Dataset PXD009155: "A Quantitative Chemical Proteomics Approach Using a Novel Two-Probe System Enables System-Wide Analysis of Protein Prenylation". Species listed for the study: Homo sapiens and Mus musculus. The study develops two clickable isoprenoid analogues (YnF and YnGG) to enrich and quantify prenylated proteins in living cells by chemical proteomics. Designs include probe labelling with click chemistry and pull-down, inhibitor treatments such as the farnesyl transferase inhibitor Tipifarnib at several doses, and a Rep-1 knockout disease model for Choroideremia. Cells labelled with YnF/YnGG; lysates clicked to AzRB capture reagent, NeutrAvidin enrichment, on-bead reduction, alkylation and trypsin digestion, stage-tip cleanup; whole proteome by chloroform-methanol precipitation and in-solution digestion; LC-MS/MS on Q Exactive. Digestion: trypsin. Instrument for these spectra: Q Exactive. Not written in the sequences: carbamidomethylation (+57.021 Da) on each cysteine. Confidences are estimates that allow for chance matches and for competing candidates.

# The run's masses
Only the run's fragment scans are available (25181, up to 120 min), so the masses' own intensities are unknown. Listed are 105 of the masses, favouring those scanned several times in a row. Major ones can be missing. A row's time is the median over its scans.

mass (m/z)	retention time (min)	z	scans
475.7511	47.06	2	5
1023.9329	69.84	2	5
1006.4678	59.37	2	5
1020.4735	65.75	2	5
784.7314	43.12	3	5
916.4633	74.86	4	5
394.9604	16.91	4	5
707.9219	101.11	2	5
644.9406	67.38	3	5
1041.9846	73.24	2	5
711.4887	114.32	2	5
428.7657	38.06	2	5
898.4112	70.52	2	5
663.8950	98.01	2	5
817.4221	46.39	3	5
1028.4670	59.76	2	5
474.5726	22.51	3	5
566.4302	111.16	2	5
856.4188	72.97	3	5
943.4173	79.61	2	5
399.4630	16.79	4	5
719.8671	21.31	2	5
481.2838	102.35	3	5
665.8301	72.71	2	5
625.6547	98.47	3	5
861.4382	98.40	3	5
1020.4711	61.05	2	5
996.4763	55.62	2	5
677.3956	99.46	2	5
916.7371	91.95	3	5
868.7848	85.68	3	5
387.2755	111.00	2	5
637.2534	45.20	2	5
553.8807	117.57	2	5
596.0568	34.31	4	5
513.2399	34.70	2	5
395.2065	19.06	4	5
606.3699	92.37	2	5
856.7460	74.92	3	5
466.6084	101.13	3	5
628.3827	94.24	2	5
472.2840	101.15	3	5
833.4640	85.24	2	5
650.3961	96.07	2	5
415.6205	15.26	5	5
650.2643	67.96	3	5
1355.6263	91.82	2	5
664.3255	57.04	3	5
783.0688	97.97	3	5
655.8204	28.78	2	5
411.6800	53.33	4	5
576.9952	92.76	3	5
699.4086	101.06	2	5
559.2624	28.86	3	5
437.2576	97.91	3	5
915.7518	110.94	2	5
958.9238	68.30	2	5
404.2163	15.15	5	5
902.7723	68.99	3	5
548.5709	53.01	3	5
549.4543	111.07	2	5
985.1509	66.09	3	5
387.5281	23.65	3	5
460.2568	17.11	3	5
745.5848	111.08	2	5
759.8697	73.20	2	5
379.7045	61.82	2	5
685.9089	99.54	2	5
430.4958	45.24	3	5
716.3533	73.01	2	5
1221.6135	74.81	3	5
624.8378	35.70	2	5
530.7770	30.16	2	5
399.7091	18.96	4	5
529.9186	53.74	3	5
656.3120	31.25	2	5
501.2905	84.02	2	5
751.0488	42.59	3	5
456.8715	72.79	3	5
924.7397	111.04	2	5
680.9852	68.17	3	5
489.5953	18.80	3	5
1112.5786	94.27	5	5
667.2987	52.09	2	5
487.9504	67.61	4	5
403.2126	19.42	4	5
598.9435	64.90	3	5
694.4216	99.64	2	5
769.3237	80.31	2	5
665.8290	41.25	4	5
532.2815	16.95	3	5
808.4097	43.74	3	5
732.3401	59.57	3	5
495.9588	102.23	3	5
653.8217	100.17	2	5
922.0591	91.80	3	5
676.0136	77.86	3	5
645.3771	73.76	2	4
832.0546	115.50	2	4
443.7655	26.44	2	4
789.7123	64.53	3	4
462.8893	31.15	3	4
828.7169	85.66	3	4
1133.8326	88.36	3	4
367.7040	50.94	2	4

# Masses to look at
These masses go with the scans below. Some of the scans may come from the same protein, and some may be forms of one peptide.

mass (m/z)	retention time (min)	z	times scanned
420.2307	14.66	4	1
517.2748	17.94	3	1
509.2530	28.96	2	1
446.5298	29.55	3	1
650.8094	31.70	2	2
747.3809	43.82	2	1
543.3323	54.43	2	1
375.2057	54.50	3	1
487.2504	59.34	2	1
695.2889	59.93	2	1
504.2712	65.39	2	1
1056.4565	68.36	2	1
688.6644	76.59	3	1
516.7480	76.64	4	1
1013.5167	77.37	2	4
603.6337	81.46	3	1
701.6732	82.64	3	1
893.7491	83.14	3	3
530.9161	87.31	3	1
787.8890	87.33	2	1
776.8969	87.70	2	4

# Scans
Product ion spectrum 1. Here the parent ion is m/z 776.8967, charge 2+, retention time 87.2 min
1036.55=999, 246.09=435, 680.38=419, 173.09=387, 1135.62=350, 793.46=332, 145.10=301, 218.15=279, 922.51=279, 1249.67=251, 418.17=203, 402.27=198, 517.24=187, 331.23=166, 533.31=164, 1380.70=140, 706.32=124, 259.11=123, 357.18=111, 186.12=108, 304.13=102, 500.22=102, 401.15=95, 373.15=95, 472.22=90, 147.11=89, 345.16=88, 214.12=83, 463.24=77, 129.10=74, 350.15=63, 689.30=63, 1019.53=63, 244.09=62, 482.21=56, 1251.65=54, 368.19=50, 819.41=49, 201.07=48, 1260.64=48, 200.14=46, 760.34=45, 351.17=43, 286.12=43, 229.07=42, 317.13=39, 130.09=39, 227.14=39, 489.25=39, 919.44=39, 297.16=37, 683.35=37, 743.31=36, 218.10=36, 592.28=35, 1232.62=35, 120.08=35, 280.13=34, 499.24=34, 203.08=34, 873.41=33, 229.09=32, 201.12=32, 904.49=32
Proposed peptide: TAMNVNEIFMAIAK
Probability: 0.99
Not ruled out: nothing close
Source protein: Ras-related protein Rab-5C (RAB5C, P51148)
Identified fragments:
  120.08 imm(F)
  129.10 y1-H2O+
  130.09 y1-NH3+
  145.10 a2+
  147.11 y1+
  173.09 b2+
  186.12 internal-NV-CO
  200.14 y2-H2O+
  201.12 y2-NH3+
  203.08 internal-AM
  214.12 internal-NV
  218.10 internal-MN-CO
  218.15 y2+
  244.09 internal-NE
  246.09 internal-MN
  286.12 b3-H2O+
  304.13 b3+
  317.13 internal-AMN
  331.23 y3+
  345.16 internal-MNV
  350.15 internal-FMA
  357.18 internal-NEI
  401.15 b4-NH3+
  402.27 y4+
  418.17 b4+
  463.24 internal-IFMA
  489.25 a5+
  499.24 b5-H2O+
  500.22 b5-NH3+
  517.24 b5+
  533.31 y5+
  680.38 y6+
  743.31 b7-NH3+
  760.34 b7+
  793.46 y7+
  873.41 b8+
  922.51 y8+
  1019.53 y9-NH3+
  1036.55 y9+
  1135.62 y10+
  1232.62 y11-NH3+
  1249.67 y11+
  1380.70 y12+

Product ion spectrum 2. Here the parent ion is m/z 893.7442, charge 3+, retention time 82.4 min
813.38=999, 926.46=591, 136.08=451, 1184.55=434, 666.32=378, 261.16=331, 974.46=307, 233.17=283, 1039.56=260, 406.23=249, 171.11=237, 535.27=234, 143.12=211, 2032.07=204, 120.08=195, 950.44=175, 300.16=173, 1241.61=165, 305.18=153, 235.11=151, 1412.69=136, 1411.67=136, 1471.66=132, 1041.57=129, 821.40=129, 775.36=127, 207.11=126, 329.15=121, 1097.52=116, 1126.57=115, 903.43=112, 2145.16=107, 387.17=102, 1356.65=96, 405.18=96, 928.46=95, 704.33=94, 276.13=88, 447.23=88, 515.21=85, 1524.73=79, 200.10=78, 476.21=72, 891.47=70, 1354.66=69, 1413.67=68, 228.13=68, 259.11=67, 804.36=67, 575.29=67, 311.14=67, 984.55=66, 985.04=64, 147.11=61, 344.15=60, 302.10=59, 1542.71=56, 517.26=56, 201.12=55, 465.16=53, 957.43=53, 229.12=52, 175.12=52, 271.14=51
Proposed peptide: AVEFQEAQAYADDN[Deamidated]SLLFMETSAK
Probability: 0.99
Not ruled out: nothing close
Source protein: Ras-related protein Rab-5C (RAB5C, P51148)
Identified fragments:
  136.08 imm(Y)
  143.12 a2+
  147.11 y1+
  171.11 b2+
  200.10 internal-AQ
  201.12 y2-NH3+
  207.11 internal-AY-CO
  229.12 internal-VE
  233.17 internal-LF-CO
  235.11 internal-AY
  261.16 internal-LF
  271.14 internal-AQA
  276.13 internal-FQ
  300.16 b3+
  302.10 internal-ADD
  305.18 y3+
  311.14 internal-QEA-H2O
  329.15 internal-QEA
  387.17 internal-EFQ-H2O
  405.18 internal-EFQ
  406.23 y4+
  447.23 b4+
  465.16 internal-YADD
  476.21 internal-FQEA
  517.26 y5-H2O+
  535.27 y5+
  575.29 b5+
  666.32 y6+
  704.33 b6+
  775.36 b7+
  813.38 y7+
  903.43 b8+
  926.46 y8+
  957.43 b9-NH3+
  974.46 b9+
  1039.56 y9+
  1126.57 y10+
  1241.61 y11+
  1356.65 y12+
  1471.66 y13+
  1542.71 y14+

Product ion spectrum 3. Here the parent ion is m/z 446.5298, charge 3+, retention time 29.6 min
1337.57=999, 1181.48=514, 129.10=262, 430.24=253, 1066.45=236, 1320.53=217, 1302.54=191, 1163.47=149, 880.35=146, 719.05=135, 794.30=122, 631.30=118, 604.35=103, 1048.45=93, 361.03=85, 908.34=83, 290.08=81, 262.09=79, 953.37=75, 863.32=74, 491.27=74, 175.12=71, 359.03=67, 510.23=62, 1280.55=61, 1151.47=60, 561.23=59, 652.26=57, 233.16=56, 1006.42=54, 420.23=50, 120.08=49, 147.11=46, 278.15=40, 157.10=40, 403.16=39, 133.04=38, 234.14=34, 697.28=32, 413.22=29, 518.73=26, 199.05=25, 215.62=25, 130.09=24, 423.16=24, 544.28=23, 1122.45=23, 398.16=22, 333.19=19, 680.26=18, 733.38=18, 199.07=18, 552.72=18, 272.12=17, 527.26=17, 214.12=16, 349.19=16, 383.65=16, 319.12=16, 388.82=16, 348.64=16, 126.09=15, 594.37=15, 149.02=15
Proposed peptide: GVDLQENNPASR and a calcium ion in place of two protons (+37.947 Da), position not fixed by the fragments
Probability: 0.90
Not ruled out: nothing close
Source protein: Ras-related protein Rab-5C (RAB5C, P51148)
Identified fragments:
  129.10 a2+
  157.10 b2+
  175.12 y1+
  215.62 y4++
  272.12 b3+
  333.19 y3+
  413.22 y4-NH3+
  430.24 y4+
  527.26 y5-NH3+
  544.28 y5+
  652.26 a6+
  680.26 b6+
  794.30 b7+
  880.35 a8+
  908.34 b8+
  953.37 y8+
  1048.45 y9-H2O+
  1066.45 y9+
  1163.47 b11+
  1181.48 y10+
  1280.55 y11+
  1337.57 precursor+

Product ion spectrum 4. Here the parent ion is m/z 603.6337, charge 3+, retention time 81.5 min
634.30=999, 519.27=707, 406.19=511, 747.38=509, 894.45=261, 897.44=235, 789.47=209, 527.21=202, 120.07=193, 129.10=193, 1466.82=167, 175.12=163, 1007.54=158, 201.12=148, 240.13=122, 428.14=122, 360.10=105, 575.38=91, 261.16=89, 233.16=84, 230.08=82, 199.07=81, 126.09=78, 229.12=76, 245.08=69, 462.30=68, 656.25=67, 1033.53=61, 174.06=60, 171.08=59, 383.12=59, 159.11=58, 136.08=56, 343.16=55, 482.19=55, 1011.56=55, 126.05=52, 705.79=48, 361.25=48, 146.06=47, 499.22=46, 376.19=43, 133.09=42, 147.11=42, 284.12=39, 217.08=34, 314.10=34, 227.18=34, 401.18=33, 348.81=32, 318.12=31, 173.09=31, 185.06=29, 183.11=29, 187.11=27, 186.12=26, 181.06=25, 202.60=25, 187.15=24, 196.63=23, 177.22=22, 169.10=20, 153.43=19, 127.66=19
Proposed peptide: ESDNVEKLFLDLACR
Probability: 0.99
Not ruled out: nothing close
Source protein: Ras-related protein Rab-30 (RAB30, Q15771)
Identified fragments:
  175.12 y1+
  199.07 b2-H2O+
  201.12 internal-VE-CO
  217.08 b2+
  229.12 internal-VE
  230.08 internal-DN
  233.16 internal-LF-CO
  261.16 internal-LF
  314.10 b3-H2O+
  318.12 y2-NH3+
  343.16 internal-NVE
  406.19 y3+
  428.14 b4-H2O+
  519.27 y4+
  527.21 b5-H2O+
  634.30 y5+
  656.25 b6-H2O+
  747.38 y6+
  894.45 y7+
  897.44 b8-H2O+
  1007.54 y8+

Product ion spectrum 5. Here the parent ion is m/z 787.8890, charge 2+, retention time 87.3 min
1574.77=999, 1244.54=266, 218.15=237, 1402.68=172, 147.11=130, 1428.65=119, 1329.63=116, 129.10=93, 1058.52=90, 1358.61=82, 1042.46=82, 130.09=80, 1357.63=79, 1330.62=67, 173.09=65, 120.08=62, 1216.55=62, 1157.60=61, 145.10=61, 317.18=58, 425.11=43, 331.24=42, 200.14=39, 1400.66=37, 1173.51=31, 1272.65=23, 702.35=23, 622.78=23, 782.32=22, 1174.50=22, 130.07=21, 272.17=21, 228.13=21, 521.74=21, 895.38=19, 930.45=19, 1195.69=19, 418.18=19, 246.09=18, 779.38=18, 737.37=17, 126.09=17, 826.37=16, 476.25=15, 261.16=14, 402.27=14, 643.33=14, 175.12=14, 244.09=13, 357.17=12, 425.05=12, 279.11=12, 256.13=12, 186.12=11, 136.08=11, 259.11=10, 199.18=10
Relative to scan 1, this peptide measures about 21.98 Da heavier. Shared peaks include scan 1's b2+, b4+, y1+, y2+, y3+ and y4+. Shifted by that mass: scan 1's b7+ to 782.32, b8+ to 895.38, y9+ to 1058.52, y10+ to 1157.60, y12+ to 1402.68.
Proposed peptide: TAMNVNEIFMAIAK and a sodium ion in place of a proton (+21.982 Da), position not fixed by the fragments
Probability: 0.90
Not ruled out: nothing close
Source protein: Ras-related protein Rab-5C (RAB5C, P51148)
Identified fragments:
  120.08 imm(F)
  129.10 y1-H2O+
  130.09 y1-NH3+
  145.10 a2+
  147.11 y1+
  173.09 b2+
  200.14 y2-H2O+
  218.15 y2+
  246.09 internal-MN
  279.11 internal-FM
  331.24 y3+
  402.27 y4+
  418.18 b4+
  737.37 y13++
  779.38 precursor-NH3++
  782.32 b7+
  895.38 b8+
  1042.46 b9+
  1058.52 y9+
  1157.60 y10+
  1173.51 b10+
  1216.55 a11+
  1244.54 b11+
  1329.63 a12+
  1357.63 b12+
  1400.66 a13+
  1402.68 y12+
  1428.65 b13+
  1574.77 precursor+

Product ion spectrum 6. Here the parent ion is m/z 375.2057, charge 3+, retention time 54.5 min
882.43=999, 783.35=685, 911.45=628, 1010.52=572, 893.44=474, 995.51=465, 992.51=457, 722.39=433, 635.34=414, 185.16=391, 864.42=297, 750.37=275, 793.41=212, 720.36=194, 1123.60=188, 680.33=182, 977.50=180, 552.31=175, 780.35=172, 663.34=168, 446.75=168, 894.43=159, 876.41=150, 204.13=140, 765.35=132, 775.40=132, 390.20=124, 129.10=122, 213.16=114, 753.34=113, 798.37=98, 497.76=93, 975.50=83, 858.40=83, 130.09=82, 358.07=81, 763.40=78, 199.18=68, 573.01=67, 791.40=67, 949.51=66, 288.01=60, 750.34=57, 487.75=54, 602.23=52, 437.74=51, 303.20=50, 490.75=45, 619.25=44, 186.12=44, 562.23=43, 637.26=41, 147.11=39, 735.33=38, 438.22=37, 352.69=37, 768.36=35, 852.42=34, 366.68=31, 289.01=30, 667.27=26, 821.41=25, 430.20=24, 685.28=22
Proposed peptide: LVLLGESAVGK and a calcium ion in place of two protons (+37.947 Da), position not fixed by the fragments
Probability: 0.90
Not ruled out: nothing close
Source protein: Ras-related protein Rab-5C (RAB5C, P51148) (or a close relative)
Identified fragments:
  129.10 y1-H2O+
  130.09 y1-NH3+
  147.11 y1+
  185.16 a2+
  186.12 y2-H2O+
  204.13 y2+
  213.16 b2+
  303.20 y3+
  635.34 a6+
  663.34 b6+
  667.27 y7-H2O+
  685.28 y7+
  750.37 b7+
  780.35 y8-H2O+
  793.41 a8+
  798.37 y8+
  821.41 b8+
  893.44 y9-H2O+
  894.43 y9-NH3+
  911.45 y9+
  949.51 a10+
  977.50 b10+
  992.51 y10-H2O+
  1010.52 y10+
  1123.60 precursor+

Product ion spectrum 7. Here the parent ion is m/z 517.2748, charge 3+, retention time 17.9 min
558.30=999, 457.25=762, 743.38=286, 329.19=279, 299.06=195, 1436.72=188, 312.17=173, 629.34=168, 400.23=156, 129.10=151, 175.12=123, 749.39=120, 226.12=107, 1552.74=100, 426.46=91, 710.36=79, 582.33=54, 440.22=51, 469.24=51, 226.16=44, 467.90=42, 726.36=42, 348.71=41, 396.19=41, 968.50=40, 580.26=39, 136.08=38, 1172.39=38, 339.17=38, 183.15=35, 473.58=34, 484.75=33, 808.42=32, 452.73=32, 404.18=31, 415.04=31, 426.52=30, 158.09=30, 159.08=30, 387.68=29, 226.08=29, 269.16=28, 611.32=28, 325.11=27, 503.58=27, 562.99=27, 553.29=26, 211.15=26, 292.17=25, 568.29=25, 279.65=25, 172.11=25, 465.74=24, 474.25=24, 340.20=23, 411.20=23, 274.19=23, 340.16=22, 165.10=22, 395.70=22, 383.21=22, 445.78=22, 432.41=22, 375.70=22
Proposed peptide: LPKNEPQNATGAPGR
Probability: 0.99
Not ruled out: nothing close
Source protein: Ras-related protein Rab-5C (RAB5C, P51148)
Identified fragments:
  158.09 y1-NH3+
  159.08 internal-TG
  165.10 y3++
  175.12 y1+
  183.15 a2+
  211.15 b2+
  226.12 internal-PQ
  226.16 internal-PK
  279.65 y6++
  312.17 y3-NH3+
  329.19 y3+
  340.16 internal-PQN
  340.20 internal-PKN
  383.21 y4-NH3+
  400.23 y4+
  452.73 b8-NH3++
  457.25 y5+
  469.24 internal-PKNE
  484.75 y10++
  558.30 y6+
  582.33 b5+
  611.32 b12++
  629.34 y7+
  710.36 y14-NH3++
  726.36 y8-NH3+
  743.38 y8+
  968.50 y10+
  1436.72 y14+

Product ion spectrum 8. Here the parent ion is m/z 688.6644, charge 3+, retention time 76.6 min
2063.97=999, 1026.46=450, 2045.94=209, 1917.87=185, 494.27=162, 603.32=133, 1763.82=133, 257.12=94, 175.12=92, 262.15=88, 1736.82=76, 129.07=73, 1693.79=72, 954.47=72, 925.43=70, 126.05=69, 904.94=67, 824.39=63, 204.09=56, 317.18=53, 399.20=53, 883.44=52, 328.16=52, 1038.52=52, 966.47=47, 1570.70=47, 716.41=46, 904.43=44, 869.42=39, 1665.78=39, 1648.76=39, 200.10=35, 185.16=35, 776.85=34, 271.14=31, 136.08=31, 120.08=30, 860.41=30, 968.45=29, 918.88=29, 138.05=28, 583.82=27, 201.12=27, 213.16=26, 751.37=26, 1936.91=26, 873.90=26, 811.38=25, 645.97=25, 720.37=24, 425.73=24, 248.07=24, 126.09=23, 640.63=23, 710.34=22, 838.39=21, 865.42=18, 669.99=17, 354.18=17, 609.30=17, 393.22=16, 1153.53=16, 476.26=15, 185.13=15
Proposed peptide: GAQAAIVVYDITNTDTFAR with a potassium ion in place of a proton (+37.956 Da); the site is not settled
Probability: 0.90
Not ruled out: nothing close
Source protein: Ras-related protein Rab-5C (RAB5C, P51148)
Identified fragments:
  129.07 b2+
  136.08 imm(Y)
  175.12 y1+
  257.12 b3+
  271.14 internal-AQA
  328.16 b4+
  393.22 y3+
  399.20 b5+
  476.26 y4-H2O+
  494.27 y4+
  609.30 y5+
  645.97 y17+++
  710.34 y6+
  776.85 y13++
  824.39 y7+
  860.41 y15-NH3++
  904.43 y16++
  925.43 y8+
  968.45 y17++
  1026.46 b10+
  1038.52 y9+
  1570.70 b15+
  1648.76 y14-NH3+
  1665.78 y14+
  1736.82 y15+
  2063.97 precursor+

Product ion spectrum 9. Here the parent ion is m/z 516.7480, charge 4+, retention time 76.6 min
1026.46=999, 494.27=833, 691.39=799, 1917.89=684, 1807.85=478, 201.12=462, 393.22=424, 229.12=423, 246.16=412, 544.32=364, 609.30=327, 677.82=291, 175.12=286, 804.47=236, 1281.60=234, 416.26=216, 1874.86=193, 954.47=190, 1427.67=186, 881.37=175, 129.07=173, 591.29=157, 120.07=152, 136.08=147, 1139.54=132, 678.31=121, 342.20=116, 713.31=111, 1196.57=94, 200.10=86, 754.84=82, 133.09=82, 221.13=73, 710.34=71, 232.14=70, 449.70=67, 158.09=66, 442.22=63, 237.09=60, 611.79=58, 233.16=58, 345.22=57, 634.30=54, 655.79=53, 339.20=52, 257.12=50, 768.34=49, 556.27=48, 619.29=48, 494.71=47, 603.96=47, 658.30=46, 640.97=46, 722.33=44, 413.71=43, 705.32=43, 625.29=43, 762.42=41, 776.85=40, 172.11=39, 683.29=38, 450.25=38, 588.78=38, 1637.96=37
Same neutral mass as scan 8, at another charge and at about the same time. A modification may sit on another residue here, which would move the fragments between the two sites. Shared peaks include scan 8's b3+, b10+, y1+, y3+, y4+, y5+, y6+ and y13++.
Proposed peptide: GAQAAIVVYDITNTDTFAR and a calcium ion in place of two protons (+37.947 Da), position not fixed by the fragments
Probability: 0.90
Not ruled out: nothing close
Source protein: Ras-related protein Rab-5C (RAB5C, P51148)
Identified fragments:
  129.07 b2+
  136.08 imm(Y)
  158.09 y1-NH3+
  172.11 internal-AQ-CO
  175.12 y1+
  200.10 internal-AQ
  246.16 y2+
  257.12 b3+
  393.22 y3+
  494.27 y4+
  591.29 y5-H2O+
  609.30 y5+
  710.34 y6+
  768.34 y13-NH3++
  776.85 y13++
  1026.46 b10+
  1139.54 b11+
  1807.85 y16+
  1917.89 y17-H2O+

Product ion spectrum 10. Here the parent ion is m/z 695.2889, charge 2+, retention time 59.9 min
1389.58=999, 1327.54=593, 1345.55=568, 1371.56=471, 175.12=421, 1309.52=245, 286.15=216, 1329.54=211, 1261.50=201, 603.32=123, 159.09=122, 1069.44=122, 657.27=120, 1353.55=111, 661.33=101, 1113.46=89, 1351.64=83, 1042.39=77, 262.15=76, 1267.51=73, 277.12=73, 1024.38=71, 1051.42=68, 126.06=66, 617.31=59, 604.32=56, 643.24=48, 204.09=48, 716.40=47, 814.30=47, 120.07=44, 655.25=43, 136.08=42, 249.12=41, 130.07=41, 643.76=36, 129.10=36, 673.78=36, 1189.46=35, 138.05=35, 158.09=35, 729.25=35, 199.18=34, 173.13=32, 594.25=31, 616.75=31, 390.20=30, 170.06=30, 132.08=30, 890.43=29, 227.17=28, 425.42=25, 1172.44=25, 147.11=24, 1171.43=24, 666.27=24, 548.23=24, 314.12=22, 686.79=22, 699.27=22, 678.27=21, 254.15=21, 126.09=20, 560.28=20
Proposed peptide: FEIWDTAGQER, carrying a calcium ion in place of two protons (+37.947 Da) at an undetermined site
Probability: 0.90
Not ruled out: nothing close
Source protein: Ras-related protein Rab-5C (RAB5C, P51148) (or a close relative)
Identified fragments:
  158.09 y1-NH3+
  159.09 imm(W)
  175.12 y1+
  249.12 a2+
  277.12 b2+
  286.15 y2-H2O+
  390.20 b3+
  548.23 y9-H2O++
  560.28 y5+
  661.33 y6+
  686.79 precursor-NH3++
  729.25 b5+
  814.30 y7+
  1113.46 y9+
  1389.58 precursor+

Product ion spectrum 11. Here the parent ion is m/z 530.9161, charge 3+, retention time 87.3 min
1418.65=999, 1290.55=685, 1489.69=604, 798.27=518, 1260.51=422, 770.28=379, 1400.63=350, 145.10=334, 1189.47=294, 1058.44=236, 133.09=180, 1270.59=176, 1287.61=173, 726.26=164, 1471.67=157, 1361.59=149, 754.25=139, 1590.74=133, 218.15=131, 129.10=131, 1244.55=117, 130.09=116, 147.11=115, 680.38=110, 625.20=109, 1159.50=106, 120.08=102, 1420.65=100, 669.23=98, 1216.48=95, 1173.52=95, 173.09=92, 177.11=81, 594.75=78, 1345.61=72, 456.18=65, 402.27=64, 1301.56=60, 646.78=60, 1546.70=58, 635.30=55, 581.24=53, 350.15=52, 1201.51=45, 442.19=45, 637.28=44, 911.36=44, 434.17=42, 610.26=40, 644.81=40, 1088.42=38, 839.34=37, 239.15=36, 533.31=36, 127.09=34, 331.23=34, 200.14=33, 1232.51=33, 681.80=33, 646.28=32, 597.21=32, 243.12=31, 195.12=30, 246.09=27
Compared with scan 1, the neutral mass is about 37.95 Da heavier. Shared peaks include that scan's b2+, y1+, y2+, y3+, y4+, y5+ and y6+. Moved by the same mass: that scan's b8+ to 911.36, y11+ to 1287.61, y12+ to 1418.65.
Proposed peptide: TAMNVNEIFMAIAK with a calcium ion in place of two protons (+37.947 Da); the site is not settled
Probability: 0.90
Not ruled out: nothing close
Source protein: Ras-related protein Rab-5C (RAB5C, P51148)
Identified fragments:
  120.08 imm(F)
  129.10 y1-H2O+
  130.09 y1-NH3+
  145.10 a2+
  147.11 y1+
  173.09 b2+
  200.14 y2-H2O+
  218.15 y2+
  246.09 internal-MN
  331.23 y3+
  350.15 internal-FMA
  402.27 y4+
  533.31 y5+
  635.30 y11-H2O++
  680.38 y6+
  911.36 b8+
  1058.44 b9+
  1189.47 b10+
  1232.51 a11+
  1260.51 b11+
  1270.59 y11-NH3+
  1287.61 y11+
  1400.63 y12-H2O+
  1418.65 y12+
  1471.67 y13-H2O+
  1489.69 y13+
  1590.74 precursor+

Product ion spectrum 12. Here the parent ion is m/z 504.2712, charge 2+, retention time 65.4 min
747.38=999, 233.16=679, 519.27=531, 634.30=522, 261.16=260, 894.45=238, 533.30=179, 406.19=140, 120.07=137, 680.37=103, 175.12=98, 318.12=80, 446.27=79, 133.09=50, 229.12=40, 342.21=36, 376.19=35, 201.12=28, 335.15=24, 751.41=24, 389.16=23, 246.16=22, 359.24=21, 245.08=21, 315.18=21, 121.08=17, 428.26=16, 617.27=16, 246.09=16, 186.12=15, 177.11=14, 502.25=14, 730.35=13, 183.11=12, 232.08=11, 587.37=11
Against scan 4, the neutral mass is about 801.35 Da lighter. Recurring here: that scan's y1+, y3+, y4+, y5+, y6+ and y7+.
Proposed peptide: LFLDLACR
Probability: 0.99
Not ruled out: nothing close
Source protein: Ras-related protein Rab-30 (RAB30, Q15771)
Identified fragments:
  175.12 y1+
  201.12 internal-LD-CO
  229.12 internal-LD
  232.08 internal-AC
  233.16 a2+
  261.16 b2+
  318.12 y2-NH3+
  335.15 y2+
  376.19 internal-FLD
  389.16 y3-NH3+
  406.19 y3+
  502.25 y4-NH3+
  519.27 y4+
  617.27 y5-NH3+
  634.30 y5+
  730.35 y6-NH3+
  747.38 y6+
  894.45 y7+
Further peaks fit a co-eluting peptide: SSMNVDEAFSSLAR/3 at m/z 505.24, with y2+ 246.16, y3+ 359.24, y4+ 446.27, y5+ 533.30, y6+ 680.37, y7+ 751.41

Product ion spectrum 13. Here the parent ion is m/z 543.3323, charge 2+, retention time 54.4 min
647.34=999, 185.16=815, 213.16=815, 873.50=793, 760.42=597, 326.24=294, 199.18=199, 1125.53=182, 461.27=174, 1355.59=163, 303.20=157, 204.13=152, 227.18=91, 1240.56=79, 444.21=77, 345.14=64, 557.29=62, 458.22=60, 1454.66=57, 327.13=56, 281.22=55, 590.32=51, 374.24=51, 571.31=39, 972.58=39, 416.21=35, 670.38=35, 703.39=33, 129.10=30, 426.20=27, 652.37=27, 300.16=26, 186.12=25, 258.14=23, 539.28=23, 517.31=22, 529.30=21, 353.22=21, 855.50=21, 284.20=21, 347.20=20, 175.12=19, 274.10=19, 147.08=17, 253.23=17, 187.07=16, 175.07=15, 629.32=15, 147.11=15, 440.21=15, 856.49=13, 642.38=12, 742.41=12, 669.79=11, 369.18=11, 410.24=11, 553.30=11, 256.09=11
Against scan 6, this peptide measures about 37.95 Da lighter. The peaks in common include that scan's b2+, y1+, y2+ and y3+. Shifted by that mass: that scan's y7+ to 647.34, y8+ to 760.42, y9+ to 873.50, y10+ to 972.58.
Proposed peptide: LVLLGESAVGK
Probability: 0.99
Not ruled out: nothing close
Source protein: Ras-related protein Rab-5C (RAB5C, P51148) (or a close relative)
Identified fragments:
  129.10 y1-H2O+
  147.11 y1+
  185.16 a2+
  186.12 y2-H2O+
  187.07 internal-GE
  199.18 internal-LL-CO
  204.13 y2+
  213.16 b2+
  227.18 internal-LL
  256.09 internal-GES-H2O
  258.14 internal-SAV
  274.10 internal-GES
  284.20 internal-LLG
  300.16 internal-LGE
  303.20 y3+
  326.24 b3+
  345.14 internal-GESA
  374.24 y4+
  461.27 y5+
  590.32 y6+
  629.32 y7-H2O+
  647.34 y7+
  742.41 y8-H2O+
  760.42 y8+
  855.50 y9-H2O+
  873.50 y9+
  972.58 y10+

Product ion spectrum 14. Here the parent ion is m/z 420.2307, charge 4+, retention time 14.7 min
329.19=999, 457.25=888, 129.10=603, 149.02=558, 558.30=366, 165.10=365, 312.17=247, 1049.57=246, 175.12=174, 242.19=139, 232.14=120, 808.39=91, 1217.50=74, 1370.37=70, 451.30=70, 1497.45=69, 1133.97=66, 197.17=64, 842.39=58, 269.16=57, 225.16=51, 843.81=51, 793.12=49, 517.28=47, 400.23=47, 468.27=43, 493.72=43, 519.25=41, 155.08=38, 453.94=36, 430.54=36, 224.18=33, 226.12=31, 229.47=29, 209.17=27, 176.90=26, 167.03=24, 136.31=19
Against scan 7, this peptide measures about 128.09 Da heavier. Shared peaks include that scan's y1+, y3+, y3++, y4+, y5+ and y6+.
Proposed peptide: KLPKNEPQNATGAPGR
Probability: 0.99
Not ruled out: nothing close
Source protein: Ras-related protein Rab-5C (RAB5C, P51148)
Identified fragments:
  155.08 internal-PG
  165.10 y3++
  175.12 y1+
  224.18 b2-H2O+
  225.16 b2-NH3+
  226.12 internal-PQ
  232.14 y2+
  242.19 b2+
  312.17 y3-NH3+
  329.19 y3+
  400.23 y4+
  457.25 y5+
  468.27 b8++
  558.30 y6+
  1049.57 b9+

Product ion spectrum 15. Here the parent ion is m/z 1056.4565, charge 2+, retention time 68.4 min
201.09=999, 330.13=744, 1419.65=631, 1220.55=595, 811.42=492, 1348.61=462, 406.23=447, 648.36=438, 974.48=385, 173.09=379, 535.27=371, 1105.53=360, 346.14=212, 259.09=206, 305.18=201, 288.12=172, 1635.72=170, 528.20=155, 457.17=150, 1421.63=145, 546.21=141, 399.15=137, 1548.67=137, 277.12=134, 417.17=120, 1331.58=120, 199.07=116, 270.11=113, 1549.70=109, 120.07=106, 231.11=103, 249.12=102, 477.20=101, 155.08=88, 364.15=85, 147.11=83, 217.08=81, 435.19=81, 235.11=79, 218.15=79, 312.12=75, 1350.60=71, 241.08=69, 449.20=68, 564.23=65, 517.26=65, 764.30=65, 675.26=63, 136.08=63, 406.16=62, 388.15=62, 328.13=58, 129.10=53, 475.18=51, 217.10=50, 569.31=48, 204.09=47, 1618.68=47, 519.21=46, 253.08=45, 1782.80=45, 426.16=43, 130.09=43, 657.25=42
Proposed peptide: AEEFSEAQDMYYLETSAK
Probability: 0.99
Not ruled out: nothing close
Source protein: Ras-related protein Rab-30 (RAB30, Q15771)
Identified fragments:
  129.10 y1-H2O+
  130.09 y1-NH3+
  136.08 imm(Y)
  147.11 y1+
  173.09 a2+
  199.07 internal-SE-H2O
  201.09 b2+
  217.08 internal-SE
  218.15 y2+
  235.11 internal-FS
  249.12 internal-EF-CO
  270.11 internal-SEA-H2O
  277.12 internal-EF
  288.12 internal-SEA
  305.18 y3+
  312.12 b3-H2O+
  330.13 b3+
  346.14 internal-EFS-H2O
  364.15 internal-EFS
  388.15 internal-EEF-H2O
  406.16 internal-EEF
  406.23 y4+
  435.19 internal-FSEA
  449.20 a4+
  477.20 b4+
  517.26 y5-H2O+
  535.27 y5+
  546.21 b5-H2O+
  564.23 b5+
  648.36 y6+
  675.26 b6-H2O+
  764.30 b7+
  811.42 y7+
  974.48 y8+
  1105.53 y9+
  1220.55 y10+
  1331.58 y11-NH3+
  1348.61 y11+
  1419.65 y12+
  1618.68 y14-NH3+
  1635.72 y14+
  1782.80 y15+

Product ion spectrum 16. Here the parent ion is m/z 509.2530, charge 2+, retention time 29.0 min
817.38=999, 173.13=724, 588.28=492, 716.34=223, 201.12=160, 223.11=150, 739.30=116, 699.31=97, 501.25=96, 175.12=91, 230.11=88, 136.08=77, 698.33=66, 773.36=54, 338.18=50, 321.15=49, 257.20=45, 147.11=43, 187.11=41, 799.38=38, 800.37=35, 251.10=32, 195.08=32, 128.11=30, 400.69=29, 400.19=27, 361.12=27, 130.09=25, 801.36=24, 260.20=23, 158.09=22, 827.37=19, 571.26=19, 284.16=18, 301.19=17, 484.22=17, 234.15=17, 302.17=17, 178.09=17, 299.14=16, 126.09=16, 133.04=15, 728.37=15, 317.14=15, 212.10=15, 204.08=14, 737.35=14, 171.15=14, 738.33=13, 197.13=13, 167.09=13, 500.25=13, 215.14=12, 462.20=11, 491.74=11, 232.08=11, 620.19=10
Proposed peptide: SITQSYYR
Probability: 0.99
Not ruled out: nothing close
Source protein: Ras-related protein Rab-30 (RAB30, Q15771)
Identified fragments:
  136.08 imm(Y)
  158.09 y1-NH3+
  173.13 a2+
  175.12 y1+
  197.13 internal-IT-H2O
  201.12 b2+
  212.10 internal-TQ-H2O
  215.14 internal-IT
  223.11 internal-SY-CO
  230.11 internal-TQ
  251.10 internal-SY
  284.16 b3-H2O+
  299.14 internal-TQS-H2O
  302.17 b3+
  317.14 internal-TQS
  321.15 y2-NH3+
  338.18 y2+
  400.19 y6-H2O++
  400.69 y6-NH3++
  484.22 y3-NH3+
  500.25 precursor-H2O++
  501.25 y3+
  588.28 y4+
  698.33 y5-H2O+
  699.31 y5-NH3+
  716.34 y5+
  817.38 y6+

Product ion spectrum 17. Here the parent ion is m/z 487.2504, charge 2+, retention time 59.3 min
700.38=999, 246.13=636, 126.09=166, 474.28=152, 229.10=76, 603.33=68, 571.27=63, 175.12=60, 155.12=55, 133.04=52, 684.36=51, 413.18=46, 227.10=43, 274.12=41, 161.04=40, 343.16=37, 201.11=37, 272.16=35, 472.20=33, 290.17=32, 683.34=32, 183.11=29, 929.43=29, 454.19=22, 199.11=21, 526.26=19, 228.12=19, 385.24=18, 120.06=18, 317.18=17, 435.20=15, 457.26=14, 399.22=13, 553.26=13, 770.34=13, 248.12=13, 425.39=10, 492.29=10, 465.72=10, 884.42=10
Proposed peptide: CLPEWLR
Probability: 0.95
Not ruled out: nothing close
Source protein: Ras-related protein Rab-30 (RAB30, Q15771)
Identified fragments:
  133.04 a1+
  175.12 y1+
  199.11 internal-PE-CO
  227.10 internal-PE
  246.13 a2+
  274.12 b2+
  413.18 internal-PEW
  457.26 y3-NH3+
  474.28 y3+
  526.26 internal-LPEW
  603.33 y4+
  700.38 y5+

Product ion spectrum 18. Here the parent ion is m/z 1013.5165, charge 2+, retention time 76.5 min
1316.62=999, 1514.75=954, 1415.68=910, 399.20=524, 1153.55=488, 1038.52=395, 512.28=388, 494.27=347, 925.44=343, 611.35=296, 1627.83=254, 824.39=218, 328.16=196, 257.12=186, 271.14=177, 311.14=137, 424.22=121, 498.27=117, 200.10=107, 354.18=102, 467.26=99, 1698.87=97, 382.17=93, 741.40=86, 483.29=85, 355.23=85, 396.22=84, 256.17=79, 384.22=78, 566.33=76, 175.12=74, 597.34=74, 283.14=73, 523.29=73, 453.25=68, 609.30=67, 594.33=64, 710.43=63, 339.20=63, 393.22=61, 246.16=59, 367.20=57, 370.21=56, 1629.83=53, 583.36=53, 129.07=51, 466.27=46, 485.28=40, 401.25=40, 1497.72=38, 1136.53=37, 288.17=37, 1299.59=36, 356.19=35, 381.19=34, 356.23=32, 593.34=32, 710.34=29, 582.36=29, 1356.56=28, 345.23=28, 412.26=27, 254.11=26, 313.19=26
Compared with scan 9, the neutral mass is about 37.94 Da lighter. Shared peaks include scan 9's b2+, b3+, y1+, y2+, y3+, y4+ and y5+.
Proposed peptide: GAQAAIVVYDITNTDTFAR
Probability: 0.99
Not ruled out: nothing close
Source protein: Ras-related protein Rab-5C (RAB5C, P51148)
Identified fragments:
  129.07 b2+
  175.12 y1+
  200.10 internal-AQ
  246.16 y2+
  256.17 internal-AAI
  257.12 b3+
  271.14 internal-AQA
  311.14 b4-NH3+
  328.16 b4+
  355.23 internal-AAIV
  381.19 b5-H2O+
  382.17 b5-NH3+
  384.22 internal-QAAI
  393.22 y3+
  399.20 b5+
  494.27 y4+
  512.28 b6+
  583.36 a7+
  593.34 b7-H2O+
  594.33 b7-NH3+
  609.30 y5+
  611.35 b7+
  710.43 b8+
  824.39 y7+
  925.44 y8+
  1038.52 y9+
  1136.53 y10-NH3+
  1153.55 y10+
  1299.59 y11-NH3+
  1316.62 y11+
  1415.68 y12+
  1497.72 y13-NH3+
  1514.75 y13+
  1627.83 y14+
  1698.87 y15+

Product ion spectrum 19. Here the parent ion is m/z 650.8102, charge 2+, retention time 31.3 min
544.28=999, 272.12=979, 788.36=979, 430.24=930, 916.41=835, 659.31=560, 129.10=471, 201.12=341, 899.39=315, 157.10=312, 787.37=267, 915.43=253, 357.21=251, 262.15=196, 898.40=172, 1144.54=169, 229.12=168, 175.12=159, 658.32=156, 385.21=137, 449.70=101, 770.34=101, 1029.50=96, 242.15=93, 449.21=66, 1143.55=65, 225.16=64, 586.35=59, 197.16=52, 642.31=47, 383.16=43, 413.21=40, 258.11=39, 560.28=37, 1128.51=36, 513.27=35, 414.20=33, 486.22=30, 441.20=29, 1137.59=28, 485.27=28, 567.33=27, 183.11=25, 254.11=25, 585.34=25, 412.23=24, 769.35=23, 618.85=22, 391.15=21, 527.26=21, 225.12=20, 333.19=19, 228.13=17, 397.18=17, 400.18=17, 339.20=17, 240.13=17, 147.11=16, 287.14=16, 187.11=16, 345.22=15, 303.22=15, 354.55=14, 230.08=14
Compared with scan 3, the neutral mass is about 36.96 Da lighter. Recurring here: that scan's b2+, b3+, y1+, y3+, y4+ and y5+. Shifted by that mass: that scan's y8+ to 916.41, y9+ to 1029.50.
Proposed peptide: GVDLQEN[Deamidated]NPASR
Probability: 0.98
Not ruled out: nothing close
Source protein: Ras-related protein Rab-5C (RAB5C, P51148)
Identified fragments:
  129.10 a2+
  157.10 b2+
  175.12 y1+
  201.12 internal-DL-CO
  229.12 internal-DL
  230.08 internal-N[Deamidated]N
  242.15 internal-LQ
  254.11 b3-H2O+
  258.11 internal-QE
  262.15 y2+
  272.12 b3+
  333.19 y3+
  357.21 a4+
  385.21 b4+
  412.23 y4-H2O+
  413.21 y4-NH3+
  430.24 y4+
  449.70 y8-H2O++
  485.27 a5+
  486.22 internal-DLQE
  513.27 b5+
  527.26 y5-NH3+
  544.28 y5+
  642.31 b6+
  659.31 y6+
  770.34 y7-H2O+
  788.36 y7+
  898.40 y8-H2O+
  899.39 y8-NH3+
  916.41 y8+
  1029.50 y9+

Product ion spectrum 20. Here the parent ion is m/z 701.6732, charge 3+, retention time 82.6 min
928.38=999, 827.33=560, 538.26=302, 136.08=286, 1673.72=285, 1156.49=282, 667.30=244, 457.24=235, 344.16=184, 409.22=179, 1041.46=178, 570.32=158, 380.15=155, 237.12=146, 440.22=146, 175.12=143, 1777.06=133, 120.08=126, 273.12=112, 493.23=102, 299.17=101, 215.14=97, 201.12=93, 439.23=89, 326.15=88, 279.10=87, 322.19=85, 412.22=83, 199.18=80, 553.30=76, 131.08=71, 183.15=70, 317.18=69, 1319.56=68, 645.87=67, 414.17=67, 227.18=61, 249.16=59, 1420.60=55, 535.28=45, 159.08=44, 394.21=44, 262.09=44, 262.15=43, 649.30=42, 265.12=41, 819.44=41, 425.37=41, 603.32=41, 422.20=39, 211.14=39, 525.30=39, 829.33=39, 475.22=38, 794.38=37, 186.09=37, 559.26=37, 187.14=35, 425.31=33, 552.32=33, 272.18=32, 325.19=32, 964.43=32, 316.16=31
Proposed peptide: SANALILTYDITCEESFR
Probability: 0.99
Not ruled out: nothing close
Source protein: Ras-related protein Rab-30 (RAB30, Q15771)
Identified fragments:
  120.08 imm(F)
  131.08 a2+
  136.08 imm(Y)
  159.08 b2+
  175.12 y1+
  186.09 internal-AN
  187.14 internal-LT-CO
  199.18 internal-LI-CO
  215.14 internal-LT
  227.18 internal-LI
  237.12 internal-TY-CO
  262.09 internal-TC
  265.12 internal-TY
  273.12 b3+
  279.10 internal-YD
  299.17 internal-NAL
  316.16 a4+
  322.19 y2+
  326.15 b4-H2O+
  344.16 b4+
  380.15 internal-TYD
  409.22 y3+
  414.17 y6++
  439.23 b5-H2O+
  440.22 b5-NH3+
  457.24 b5+
  493.23 internal-LTYD
  538.26 y4+
  552.32 b6-H2O+
  553.30 b6-NH3+
  570.32 b6+
  649.30 y5-H2O+
  667.30 y5+
  827.33 y6+
  928.38 y7+
  1041.46 y8+
  1156.49 y9+
  1319.56 y10+
  1420.60 y11+

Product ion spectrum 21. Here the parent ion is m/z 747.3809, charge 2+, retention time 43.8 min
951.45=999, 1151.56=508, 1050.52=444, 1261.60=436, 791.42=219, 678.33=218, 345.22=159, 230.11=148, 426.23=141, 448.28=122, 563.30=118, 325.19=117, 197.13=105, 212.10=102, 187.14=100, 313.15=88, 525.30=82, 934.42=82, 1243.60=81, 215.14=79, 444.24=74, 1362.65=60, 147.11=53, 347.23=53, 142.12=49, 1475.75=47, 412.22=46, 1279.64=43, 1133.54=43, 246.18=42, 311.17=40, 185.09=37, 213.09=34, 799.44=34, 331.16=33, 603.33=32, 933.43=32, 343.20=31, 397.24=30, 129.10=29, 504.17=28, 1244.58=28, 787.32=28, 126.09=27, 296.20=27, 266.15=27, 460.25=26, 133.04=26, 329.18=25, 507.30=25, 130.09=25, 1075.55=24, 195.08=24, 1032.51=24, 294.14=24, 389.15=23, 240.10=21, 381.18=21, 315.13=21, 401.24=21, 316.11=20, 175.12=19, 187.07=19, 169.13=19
Proposed peptide: LTQTVCLDDTTVK
Probability: 0.99
Not ruled out: nothing close
Source protein: Ras-related protein Rab-5C (RAB5C, P51148) (or a close relative)
Identified fragments:
  129.10 y1-H2O+
  130.09 y1-NH3+
  133.04 imm(C(cam))
  147.11 y1+
  187.14 a2+
  197.13 b2-H2O+
  212.10 internal-TQ-H2O
  215.14 b2+
  230.11 internal-TQ
  246.18 y2+
  311.17 internal-QTV-H2O
  313.15 internal-TQT-H2O
  325.19 b3-H2O+
  329.18 internal-QTV
  331.16 internal-TQT
  343.20 b3+
  347.23 y3+
  389.15 internal-CLD
  426.23 b4-H2O+
  444.24 b4+
  448.28 y4+
  504.17 internal-CLDD
  525.30 b5-H2O+
  563.30 y5+
  678.33 y6+
  791.42 y7+
  933.43 y8-H2O+
  934.42 y8-NH3+
  951.45 y8+
  1032.51 y9-H2O+
  1050.52 y9+
  1151.56 y10+
  1261.60 y11-H2O+
  1362.65 y12-H2O+

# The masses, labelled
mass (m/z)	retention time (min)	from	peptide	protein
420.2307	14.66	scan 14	KLPKNEPQNATGAPGR	RAB5C
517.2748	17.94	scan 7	LPKNEPQNATGAPGR	RAB5C
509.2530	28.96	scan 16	SITQSYYR	RAB30
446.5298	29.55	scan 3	GVDLQENNPASR with a calcium ion in place of two protons (+37.947 Da); the site is not settled	RAB5C
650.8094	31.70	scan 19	GVDLQEN[Deamidated]NPASR	RAB5C
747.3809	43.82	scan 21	LTQTVCLDDTTVK	RAB5C (or a close relative)
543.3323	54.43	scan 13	LVLLGESAVGK	RAB5C (or a close relative)
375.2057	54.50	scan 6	LVLLGESAVGK with a calcium ion in place of two protons (+37.947 Da) (unlocalised)	RAB5C (or a close relative)
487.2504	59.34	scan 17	CLPEWLR	RAB30
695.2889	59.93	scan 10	FEIWDTAGQER and a calcium ion in place of two protons (+37.947 Da), position not fixed by the fragments	RAB5C (or a close relative)
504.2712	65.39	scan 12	LFLDLACR	RAB30
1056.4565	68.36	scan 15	AEEFSEAQDMYYLETSAK	RAB30
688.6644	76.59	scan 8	GAQAAIVVYDITNTDTFAR with a potassium ion in place of a proton (+37.956 Da) (unlocalised)	RAB5C
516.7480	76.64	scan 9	GAQAAIVVYDITNTDTFAR and a calcium ion in place of two protons (+37.947 Da), position not fixed by the fragments	RAB5C
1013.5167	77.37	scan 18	GAQAAIVVYDITNTDTFAR	RAB5C
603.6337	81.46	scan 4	ESDNVEKLFLDLACR	RAB30
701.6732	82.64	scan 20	SANALILTYDITCEESFR	RAB30
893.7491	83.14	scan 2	AVEFQEAQAYADDN[Deamidated]SLLFMETSAK	RAB5C
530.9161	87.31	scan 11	TAMNVNEIFMAIAK plus a calcium ion in place of two protons (+37.947 Da), site not determined	RAB5C
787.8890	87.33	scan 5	TAMNVNEIFMAIAK plus a sodium ion in place of a proton (+21.982 Da), site not determined	RAB5C
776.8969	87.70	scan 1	TAMNVNEIFMAIAK	RAB5C

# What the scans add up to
- Scans 1, 2, 3, 5, 6, 7, 8, 9, 10, 11, 13, 14, 18, 19 and 21: 9 peptides of Ras-related protein Rab-5C (RAB5C, P51148). These scans cover residues 24-34, 59-82, 93-111, 143-196 and 199-210 of its 216 residues. 3 of the peptides could also come from a close relative.
- Scans 4, 12, 15, 16, 17 and 20: 6 peptides of Ras-related protein Rab-30 (RAB30, Q15771). These scans cover residues 73-105 and 137-169 of its 203 residues.